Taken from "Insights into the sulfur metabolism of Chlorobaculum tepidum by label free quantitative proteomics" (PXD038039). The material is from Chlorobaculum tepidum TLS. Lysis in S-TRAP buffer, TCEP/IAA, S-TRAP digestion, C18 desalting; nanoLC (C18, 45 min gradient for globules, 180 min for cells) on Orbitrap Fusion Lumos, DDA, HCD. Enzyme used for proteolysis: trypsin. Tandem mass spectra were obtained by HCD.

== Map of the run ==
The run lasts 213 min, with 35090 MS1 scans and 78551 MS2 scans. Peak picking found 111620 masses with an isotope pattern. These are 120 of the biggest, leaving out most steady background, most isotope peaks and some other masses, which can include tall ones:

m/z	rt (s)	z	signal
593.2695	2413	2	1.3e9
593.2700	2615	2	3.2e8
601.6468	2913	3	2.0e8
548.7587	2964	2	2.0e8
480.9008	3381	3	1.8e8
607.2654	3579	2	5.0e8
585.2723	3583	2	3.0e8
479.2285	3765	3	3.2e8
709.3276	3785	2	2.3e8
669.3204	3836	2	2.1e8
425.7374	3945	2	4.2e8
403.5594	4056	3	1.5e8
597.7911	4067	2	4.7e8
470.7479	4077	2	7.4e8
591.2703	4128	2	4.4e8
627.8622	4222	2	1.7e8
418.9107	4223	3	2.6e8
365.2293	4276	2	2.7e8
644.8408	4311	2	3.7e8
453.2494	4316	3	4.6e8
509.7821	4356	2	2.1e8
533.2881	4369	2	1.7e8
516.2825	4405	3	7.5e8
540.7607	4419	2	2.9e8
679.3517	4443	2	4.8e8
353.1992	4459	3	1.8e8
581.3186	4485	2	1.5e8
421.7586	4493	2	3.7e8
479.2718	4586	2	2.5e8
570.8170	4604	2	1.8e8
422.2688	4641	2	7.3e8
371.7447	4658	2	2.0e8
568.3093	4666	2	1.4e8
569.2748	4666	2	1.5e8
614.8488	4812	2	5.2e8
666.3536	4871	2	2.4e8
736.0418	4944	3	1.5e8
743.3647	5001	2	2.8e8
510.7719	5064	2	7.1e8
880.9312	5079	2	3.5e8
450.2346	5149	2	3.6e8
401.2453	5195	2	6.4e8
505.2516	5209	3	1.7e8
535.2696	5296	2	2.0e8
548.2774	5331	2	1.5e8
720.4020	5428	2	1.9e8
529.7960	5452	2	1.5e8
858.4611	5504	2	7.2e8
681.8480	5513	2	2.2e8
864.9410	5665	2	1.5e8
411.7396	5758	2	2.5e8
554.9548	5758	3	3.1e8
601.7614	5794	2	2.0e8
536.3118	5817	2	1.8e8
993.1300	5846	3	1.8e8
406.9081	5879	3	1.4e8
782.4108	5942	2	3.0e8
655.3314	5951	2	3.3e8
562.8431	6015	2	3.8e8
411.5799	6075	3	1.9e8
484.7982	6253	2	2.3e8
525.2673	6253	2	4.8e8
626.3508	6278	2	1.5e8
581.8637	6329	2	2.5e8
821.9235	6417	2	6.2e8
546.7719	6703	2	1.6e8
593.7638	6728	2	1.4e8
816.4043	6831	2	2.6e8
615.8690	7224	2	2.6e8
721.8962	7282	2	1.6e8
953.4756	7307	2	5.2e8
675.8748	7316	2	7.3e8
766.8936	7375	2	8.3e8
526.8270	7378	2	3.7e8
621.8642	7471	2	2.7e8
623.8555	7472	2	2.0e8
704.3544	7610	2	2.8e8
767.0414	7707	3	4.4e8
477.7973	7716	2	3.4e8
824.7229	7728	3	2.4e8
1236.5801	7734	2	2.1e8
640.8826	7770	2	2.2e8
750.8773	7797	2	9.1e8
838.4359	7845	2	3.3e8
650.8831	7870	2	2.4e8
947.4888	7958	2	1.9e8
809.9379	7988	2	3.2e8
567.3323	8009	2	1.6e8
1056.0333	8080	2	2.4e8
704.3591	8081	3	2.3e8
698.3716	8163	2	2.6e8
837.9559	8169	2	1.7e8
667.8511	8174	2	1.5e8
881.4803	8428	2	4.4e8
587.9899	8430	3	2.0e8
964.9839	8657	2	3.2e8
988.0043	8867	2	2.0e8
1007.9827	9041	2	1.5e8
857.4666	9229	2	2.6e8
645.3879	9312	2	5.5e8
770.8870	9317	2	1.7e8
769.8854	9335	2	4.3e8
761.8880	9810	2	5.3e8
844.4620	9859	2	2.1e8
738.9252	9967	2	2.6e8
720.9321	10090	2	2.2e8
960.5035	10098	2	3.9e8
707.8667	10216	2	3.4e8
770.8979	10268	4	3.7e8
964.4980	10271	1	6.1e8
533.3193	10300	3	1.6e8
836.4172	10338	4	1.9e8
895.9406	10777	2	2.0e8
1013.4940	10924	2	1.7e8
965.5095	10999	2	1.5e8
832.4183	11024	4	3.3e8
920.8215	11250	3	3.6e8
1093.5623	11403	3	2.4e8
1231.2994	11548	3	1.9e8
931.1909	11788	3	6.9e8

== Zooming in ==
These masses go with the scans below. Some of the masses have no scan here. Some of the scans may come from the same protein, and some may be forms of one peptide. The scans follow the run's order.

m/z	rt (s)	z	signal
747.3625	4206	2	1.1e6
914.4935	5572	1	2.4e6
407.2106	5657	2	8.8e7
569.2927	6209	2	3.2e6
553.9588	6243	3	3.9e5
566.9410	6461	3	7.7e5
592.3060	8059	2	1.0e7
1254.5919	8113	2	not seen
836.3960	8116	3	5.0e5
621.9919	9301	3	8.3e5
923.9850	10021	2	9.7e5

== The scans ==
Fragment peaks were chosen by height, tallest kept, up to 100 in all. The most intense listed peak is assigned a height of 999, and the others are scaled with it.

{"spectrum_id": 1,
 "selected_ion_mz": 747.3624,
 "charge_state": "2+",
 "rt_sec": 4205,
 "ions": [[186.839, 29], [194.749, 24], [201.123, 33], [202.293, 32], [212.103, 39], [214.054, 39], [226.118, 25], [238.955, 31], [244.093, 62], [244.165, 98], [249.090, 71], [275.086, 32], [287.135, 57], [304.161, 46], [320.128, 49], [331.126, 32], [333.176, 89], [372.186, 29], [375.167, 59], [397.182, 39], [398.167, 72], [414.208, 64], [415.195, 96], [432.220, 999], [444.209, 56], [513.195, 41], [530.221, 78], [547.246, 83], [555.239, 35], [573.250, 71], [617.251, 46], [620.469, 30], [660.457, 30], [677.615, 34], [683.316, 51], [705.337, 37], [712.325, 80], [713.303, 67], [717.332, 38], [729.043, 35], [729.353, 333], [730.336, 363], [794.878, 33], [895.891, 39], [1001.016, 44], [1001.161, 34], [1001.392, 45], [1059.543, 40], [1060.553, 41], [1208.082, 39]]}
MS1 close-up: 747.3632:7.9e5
Top candidate: no reliable match

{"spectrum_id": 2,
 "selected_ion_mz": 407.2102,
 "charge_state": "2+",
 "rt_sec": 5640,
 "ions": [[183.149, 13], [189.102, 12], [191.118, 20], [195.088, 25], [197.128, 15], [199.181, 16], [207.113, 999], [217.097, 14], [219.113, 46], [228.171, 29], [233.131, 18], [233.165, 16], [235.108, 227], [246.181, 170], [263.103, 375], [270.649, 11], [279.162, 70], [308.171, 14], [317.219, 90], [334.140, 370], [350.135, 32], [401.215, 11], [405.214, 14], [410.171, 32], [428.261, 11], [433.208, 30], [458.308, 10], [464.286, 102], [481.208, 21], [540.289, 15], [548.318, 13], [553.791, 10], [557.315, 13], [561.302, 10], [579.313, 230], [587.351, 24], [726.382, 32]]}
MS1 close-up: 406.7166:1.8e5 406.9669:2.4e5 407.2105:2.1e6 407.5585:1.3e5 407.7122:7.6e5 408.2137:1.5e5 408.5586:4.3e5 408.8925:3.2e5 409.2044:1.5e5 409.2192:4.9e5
Top candidate: SFDFAVK 0.99
Annotated peaks: 191.12 -> int. FA-CO, 207.11 -> a2, 217.10 -> b2-H2O, 219.11 -> int. FA, 228.17 -> y2-H2O, 235.11 -> b2, 246.18 -> y2, 263.10 -> int. FD, 317.22 -> y3, 334.14 -> int. DFA, 350.14 -> b3, 410.17 -> int. FDF, 433.21 -> int. DFAV, 464.29 -> y4, 481.21 -> int. FDFA, 561.30 -> y5-H2O, 579.31 -> y5, 726.38 -> y6

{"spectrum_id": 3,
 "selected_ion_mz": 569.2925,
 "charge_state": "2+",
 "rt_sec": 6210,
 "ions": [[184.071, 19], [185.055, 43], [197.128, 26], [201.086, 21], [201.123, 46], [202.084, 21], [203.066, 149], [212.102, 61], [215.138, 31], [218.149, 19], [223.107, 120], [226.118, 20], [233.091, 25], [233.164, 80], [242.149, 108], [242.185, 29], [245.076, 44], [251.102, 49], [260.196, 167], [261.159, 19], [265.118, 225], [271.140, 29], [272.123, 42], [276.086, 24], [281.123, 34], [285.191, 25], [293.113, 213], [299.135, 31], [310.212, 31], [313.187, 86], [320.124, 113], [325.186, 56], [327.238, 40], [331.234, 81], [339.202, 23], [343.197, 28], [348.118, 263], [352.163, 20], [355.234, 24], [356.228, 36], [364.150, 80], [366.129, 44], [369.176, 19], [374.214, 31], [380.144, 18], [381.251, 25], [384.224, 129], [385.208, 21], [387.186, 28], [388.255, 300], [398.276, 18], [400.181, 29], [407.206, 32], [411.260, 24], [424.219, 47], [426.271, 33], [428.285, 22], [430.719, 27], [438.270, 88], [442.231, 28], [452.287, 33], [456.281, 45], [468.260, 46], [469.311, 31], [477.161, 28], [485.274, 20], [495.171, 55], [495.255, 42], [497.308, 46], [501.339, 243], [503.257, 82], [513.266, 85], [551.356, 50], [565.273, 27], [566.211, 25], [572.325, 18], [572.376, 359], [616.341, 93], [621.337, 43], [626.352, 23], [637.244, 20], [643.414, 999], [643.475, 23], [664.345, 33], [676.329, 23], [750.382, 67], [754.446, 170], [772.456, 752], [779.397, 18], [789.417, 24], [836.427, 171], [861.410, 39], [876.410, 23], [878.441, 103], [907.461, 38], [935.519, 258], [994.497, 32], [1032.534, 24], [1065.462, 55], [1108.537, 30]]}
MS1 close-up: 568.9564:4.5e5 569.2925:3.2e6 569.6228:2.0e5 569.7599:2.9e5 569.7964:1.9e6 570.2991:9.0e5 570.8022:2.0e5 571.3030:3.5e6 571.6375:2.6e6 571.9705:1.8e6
Top candidate: DSYEAALGALK 0.99
Annotated peaks: 185.06 -> b2-H2O, 201.09 -> int. EA, 203.07 -> b2, 223.11 -> int. SY-CO, 233.09 -> int. SY-H2O, 242.15 -> int. ALG, 242.19 -> y2-H2O, 251.10 -> int. SY, 260.20 -> y2, 265.12 -> int. YE-CO, 272.12 -> int. EAA, 293.11 -> int. YE, 313.19 -> int. AALG, 331.23 -> y3, 348.12 -> b3-H2O, 355.23 -> int. LGAL, 364.15 -> int. YEA, 366.13 -> b3, 380.14 -> int. SYE, 385.21 -> int. EAAL, 388.26 -> y4, 468.26 -> y9 2+, 477.16 -> b4-H2O, 495.17 -> b4, 501.34 -> y5, 566.21 -> b5, 572.38 -> y6, 637.24 -> b6, 643.41 -> y7, 754.45 -> y8-H2O, 772.46 -> y8, 935.52 -> y9

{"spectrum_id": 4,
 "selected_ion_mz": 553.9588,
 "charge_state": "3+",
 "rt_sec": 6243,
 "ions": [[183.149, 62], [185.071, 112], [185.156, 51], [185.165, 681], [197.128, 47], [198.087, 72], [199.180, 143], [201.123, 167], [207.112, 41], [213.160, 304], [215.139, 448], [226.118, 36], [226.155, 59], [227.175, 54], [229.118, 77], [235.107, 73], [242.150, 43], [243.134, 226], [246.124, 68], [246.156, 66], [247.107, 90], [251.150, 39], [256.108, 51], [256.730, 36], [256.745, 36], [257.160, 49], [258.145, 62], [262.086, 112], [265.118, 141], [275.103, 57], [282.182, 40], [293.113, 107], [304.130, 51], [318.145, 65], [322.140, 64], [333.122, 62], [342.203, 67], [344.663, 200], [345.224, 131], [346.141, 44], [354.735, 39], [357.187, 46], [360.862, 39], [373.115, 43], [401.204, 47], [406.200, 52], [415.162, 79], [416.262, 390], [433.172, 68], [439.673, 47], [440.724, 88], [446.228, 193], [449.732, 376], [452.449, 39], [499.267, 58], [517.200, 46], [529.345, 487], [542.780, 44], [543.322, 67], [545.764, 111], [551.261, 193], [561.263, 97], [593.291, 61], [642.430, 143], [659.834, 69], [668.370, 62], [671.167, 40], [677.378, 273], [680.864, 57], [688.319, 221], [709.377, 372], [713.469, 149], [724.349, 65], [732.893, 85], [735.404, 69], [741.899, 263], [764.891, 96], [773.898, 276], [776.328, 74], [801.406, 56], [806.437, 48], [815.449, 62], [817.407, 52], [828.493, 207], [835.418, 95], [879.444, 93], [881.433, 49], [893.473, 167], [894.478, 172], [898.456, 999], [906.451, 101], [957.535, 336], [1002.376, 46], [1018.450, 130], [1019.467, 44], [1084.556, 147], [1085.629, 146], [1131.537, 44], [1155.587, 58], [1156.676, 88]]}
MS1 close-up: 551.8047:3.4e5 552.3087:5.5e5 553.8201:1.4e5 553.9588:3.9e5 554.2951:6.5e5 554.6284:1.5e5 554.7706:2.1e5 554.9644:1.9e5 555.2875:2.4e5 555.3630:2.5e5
Top candidate: VLEYASVPLHGTMSR 0.90
Annotated peaks: 185.17 -> a2, 213.16 -> b2, 258.15 -> int. ASV, 304.13 -> int. YAS-H2O, 322.14 -> int. YAS, 342.20 -> b3, 344.66 -> y6 2+, 401.20 -> y7 2+, 406.20 -> int. LEY, 440.72 -> y8-H2O 2+, 449.73 -> y8 2+, 499.27 -> y9 2+, 542.78 -> y10 2+, 551.26 -> y5, 659.83 -> y12 2+, 688.32 -> y6, 724.35 -> y13 2+, 801.41 -> y7, 881.43 -> y8-NH3, 898.46 -> y8, 1084.56 -> y10, 1155.59 -> y11
Further peaks fit a co-eluting peptide: IEGGM(+15.99)AKEDAILAAVR, 3+, precursor 553.96. Ions: 243.13 -> b2, 345.22 -> y3, 416.26 -> y4, 529.35 -> y5, 642.43 -> y6, 713.47 -> y7, 828.49 -> y8, 957.54 -> y9, 1018.45 -> b10, 1085.63 -> y10, 1131.54 -> b11, 1156.68 -> y11

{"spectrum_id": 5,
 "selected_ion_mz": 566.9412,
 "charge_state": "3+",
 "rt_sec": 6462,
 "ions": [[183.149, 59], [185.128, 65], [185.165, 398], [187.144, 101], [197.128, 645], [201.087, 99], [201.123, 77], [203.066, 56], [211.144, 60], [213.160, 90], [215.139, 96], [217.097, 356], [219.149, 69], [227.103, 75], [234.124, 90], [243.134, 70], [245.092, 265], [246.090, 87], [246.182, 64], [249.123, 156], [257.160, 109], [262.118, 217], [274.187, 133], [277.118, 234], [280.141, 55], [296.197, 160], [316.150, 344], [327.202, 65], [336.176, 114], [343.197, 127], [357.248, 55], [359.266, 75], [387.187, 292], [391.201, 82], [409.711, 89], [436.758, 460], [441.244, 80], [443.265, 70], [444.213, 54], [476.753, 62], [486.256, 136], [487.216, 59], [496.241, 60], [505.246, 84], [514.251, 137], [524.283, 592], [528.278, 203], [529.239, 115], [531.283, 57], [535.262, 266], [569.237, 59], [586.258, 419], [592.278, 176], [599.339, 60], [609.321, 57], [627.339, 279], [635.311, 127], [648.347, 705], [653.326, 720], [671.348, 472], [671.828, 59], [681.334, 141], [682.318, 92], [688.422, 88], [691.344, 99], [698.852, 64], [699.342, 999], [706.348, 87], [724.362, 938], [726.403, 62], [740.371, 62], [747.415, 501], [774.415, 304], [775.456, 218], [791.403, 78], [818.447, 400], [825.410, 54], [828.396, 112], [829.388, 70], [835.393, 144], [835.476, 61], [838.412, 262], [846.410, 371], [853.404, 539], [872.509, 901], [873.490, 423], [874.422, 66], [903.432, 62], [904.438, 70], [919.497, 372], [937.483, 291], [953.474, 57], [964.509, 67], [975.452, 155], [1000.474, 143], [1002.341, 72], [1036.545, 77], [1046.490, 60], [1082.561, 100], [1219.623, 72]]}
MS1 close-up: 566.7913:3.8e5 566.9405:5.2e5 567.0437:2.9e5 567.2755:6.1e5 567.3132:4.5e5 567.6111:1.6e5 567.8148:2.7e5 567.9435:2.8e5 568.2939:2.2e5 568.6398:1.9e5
Top candidate: QREDGLFEAESYVR 0.99
Annotated peaks: 257.16 -> y2-NH3, 274.19 -> y2, 524.28 -> y4, 529.24 -> b4, 569.24 -> b5-NH3, 586.26 -> b5, 635.31 -> y5-H2O, 653.33 -> y5, 671.35 -> a6, 681.33 -> b6-H2O, 682.32 -> b6-NH3, 699.34 -> b6, 706.35 -> y6-H2O, 724.36 -> y6, 828.40 -> b7-H2O, 829.39 -> b7-NH3, 835.39 -> y7-H2O, 846.41 -> b7, 853.40 -> y7, 975.45 -> b8, 1000.47 -> y8, 1046.49 -> b9
Further peaks fit a co-eluting peptide: FNPSDTLLVK, 2+, precursor 567.31. Ions: 246.18 -> y2, 262.12 -> b2, 359.27 -> y3, 688.42 -> y6, 775.46 -> y7, 872.51 -> y8

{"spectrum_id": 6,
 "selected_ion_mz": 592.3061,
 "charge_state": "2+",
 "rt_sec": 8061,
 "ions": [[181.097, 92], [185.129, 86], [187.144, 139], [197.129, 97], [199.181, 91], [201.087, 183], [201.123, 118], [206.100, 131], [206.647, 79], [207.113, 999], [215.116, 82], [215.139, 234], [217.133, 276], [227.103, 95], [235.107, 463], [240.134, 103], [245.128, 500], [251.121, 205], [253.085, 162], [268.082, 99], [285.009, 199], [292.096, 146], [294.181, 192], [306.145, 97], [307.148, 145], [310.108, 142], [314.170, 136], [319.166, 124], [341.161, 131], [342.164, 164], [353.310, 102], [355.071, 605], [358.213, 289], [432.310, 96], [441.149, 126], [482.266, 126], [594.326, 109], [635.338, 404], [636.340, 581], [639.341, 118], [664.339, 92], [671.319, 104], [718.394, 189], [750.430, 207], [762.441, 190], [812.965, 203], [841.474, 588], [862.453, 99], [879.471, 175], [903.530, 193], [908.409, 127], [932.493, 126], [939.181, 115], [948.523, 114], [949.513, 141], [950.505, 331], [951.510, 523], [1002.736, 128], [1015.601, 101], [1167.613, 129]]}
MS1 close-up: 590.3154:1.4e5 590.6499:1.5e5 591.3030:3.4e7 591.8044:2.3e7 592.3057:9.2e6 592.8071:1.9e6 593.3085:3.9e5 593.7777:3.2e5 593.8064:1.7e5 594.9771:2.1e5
Top candidate: not identified

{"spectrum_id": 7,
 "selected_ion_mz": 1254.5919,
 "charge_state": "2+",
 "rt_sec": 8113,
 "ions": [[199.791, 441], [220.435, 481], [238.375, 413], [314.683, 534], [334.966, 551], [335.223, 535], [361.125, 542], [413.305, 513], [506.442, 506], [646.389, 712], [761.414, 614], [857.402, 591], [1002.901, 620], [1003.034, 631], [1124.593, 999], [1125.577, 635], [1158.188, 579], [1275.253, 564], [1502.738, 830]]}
Top candidate: VTEDSADTSVNTYYSIDSIASIR picked at isotope +1 0.60
Annotated peaks: 646.39 -> y6, 761.41 -> y7, 1124.59 -> y10, 1502.74 -> y13

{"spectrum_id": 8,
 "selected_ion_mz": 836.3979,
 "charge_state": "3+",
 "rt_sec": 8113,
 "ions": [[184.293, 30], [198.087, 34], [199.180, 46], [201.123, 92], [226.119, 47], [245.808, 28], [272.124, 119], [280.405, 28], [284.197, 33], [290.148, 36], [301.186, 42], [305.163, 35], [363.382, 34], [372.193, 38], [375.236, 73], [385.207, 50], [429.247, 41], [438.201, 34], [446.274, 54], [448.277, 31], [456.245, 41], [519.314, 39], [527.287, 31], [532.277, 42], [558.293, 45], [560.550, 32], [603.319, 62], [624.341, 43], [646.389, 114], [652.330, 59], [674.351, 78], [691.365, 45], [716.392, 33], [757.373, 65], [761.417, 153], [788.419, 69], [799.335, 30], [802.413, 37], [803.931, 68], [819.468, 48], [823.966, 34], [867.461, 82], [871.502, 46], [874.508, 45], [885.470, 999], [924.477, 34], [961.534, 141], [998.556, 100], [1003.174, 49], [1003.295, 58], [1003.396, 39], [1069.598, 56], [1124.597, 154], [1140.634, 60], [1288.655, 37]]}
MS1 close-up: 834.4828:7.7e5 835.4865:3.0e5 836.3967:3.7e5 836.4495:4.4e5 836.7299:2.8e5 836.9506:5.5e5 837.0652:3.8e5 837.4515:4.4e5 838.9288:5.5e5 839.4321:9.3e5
Top candidate: VTEDSADTSVNTYYSIDSIASIR 0.90
Annotated peaks: 201.12 -> b2, 375.24 -> y3, 429.25 -> y4-NH3, 446.27 -> y4, 646.39 -> y6, 761.42 -> y7, 874.51 -> y8, 961.53 -> y9, 1124.60 -> y10
Further peaks fit a co-eluting peptide: AAELFAALPPGDATLSK, 2+, precursor 836.45. Ions: 272.12 -> b3, 385.21 -> b4, 448.28 -> y4, 519.31 -> y5, 532.28 -> b5, 603.32 -> b6, 674.35 -> b7, 691.37 -> y7, 788.42 -> y8, 885.47 -> y9, 998.56 -> y10, 1069.60 -> y11, 1140.63 -> y12

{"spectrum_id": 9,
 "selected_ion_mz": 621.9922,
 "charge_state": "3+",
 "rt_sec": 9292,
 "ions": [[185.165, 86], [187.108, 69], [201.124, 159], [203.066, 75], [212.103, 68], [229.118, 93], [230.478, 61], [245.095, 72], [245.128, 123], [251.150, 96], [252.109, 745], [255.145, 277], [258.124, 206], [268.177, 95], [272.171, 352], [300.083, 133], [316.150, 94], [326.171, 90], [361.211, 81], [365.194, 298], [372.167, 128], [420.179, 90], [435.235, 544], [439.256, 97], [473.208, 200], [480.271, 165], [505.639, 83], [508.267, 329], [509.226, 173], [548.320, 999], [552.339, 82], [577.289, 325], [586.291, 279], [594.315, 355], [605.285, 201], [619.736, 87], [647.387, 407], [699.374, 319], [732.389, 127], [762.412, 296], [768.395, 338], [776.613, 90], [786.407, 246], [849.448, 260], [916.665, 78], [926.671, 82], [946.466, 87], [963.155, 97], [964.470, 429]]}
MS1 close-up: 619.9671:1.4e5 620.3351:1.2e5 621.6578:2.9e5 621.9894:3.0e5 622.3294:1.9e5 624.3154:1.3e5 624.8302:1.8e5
Top candidate: M(+15.99)PVEILSIDSDVLYPR picked at isotope +1 0.98
Annotated peaks: 201.12 -> int. LS, 203.07 -> int. DS, 229.12 -> int. VE, 245.10 -> b2, 255.15 -> y2-NH3, 272.17 -> y2, 316.15 -> int. SID, 326.17 -> int. PVE, 435.24 -> y3, 439.26 -> int. PVEI, 473.21 -> b4, 548.32 -> y4, 552.34 -> int. PVEIL, 586.29 -> b5, 647.39 -> y5, 699.37 -> b6, 762.41 -> y6, 768.40 -> b7-H2O, 786.41 -> b7, 849.45 -> y7, 946.47 -> y8-H2O, 964.47 -> y8

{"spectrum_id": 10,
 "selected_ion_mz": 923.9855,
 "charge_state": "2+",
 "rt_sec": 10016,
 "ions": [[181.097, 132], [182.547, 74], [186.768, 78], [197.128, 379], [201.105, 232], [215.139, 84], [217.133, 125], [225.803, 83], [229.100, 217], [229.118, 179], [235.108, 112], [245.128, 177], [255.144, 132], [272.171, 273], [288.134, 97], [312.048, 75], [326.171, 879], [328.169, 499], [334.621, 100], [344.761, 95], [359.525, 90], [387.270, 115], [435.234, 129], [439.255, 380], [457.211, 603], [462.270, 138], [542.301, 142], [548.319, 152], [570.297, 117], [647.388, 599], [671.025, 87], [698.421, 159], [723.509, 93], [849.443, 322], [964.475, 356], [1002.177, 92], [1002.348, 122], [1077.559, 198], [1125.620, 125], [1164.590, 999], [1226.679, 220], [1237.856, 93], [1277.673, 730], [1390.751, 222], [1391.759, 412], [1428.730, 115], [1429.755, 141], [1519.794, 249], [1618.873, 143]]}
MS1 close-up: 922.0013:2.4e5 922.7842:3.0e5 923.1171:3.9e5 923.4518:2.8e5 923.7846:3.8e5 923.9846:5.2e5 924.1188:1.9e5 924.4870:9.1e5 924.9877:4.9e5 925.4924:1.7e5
Top candidate: MPVEILSIDSDVLYPR 0.99
Annotated peaks: 197.13 -> int. PV, 201.11 -> a2, 229.10 -> b2, 229.12 -> int. VE, 255.14 -> y2-NH3, 272.17 -> y2, 326.17 -> int. PVE, 328.17 -> b3, 435.23 -> y3, 439.26 -> int. PVEI, 457.21 -> b4, 542.30 -> a5, 548.32 -> y4, 570.30 -> b5, 647.39 -> y5, 849.44 -> y7, 964.48 -> y8, 1077.56 -> y9, 1164.59 -> y10, 1277.67 -> y11, 1390.75 -> y12, 1519.79 -> y13, 1618.87 -> y14

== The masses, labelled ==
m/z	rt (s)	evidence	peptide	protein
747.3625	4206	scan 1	not assigned	-
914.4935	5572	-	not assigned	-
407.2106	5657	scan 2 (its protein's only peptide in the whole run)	SFDFAVK	csmD (rests on one peptide)
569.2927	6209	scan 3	DSYEAALGALK	metXA
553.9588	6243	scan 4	VLEYASVPLHGTMSR	Uncharacterized protein (Q8KEH9)
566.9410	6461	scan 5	QREDGLFEAESYVR	metXA
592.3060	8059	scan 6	not assigned	-
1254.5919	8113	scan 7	VTEDSADTSVNTYYSIDSIASIR picked at isotope +1 (uncertain)	Uncharacterized protein (Q8KEH9), if the peptide is right
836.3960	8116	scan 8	VTEDSADTSVNTYYSIDSIASIR	Uncharacterized protein (Q8KEH9)
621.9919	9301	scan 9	M(+15.99)PVEILSIDSDVLYPR picked at isotope +1	metXA
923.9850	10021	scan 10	MPVEILSIDSDVLYPR	metXA

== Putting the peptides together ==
- Scans 3, 5, 9 and 10: 3 peptides of Homoserine O-acetyltransferase (metXA, Q8KES7). These scans cover residues 236-249 and 281-307 of its 356 residues.
- Scans 4 and 8: 2 peptides of Uncharacterized protein (CT0710, Q8KEH9). These scans cover residues 22-36 and 66-88 of its 94 residues. Scan 7 may belong here too.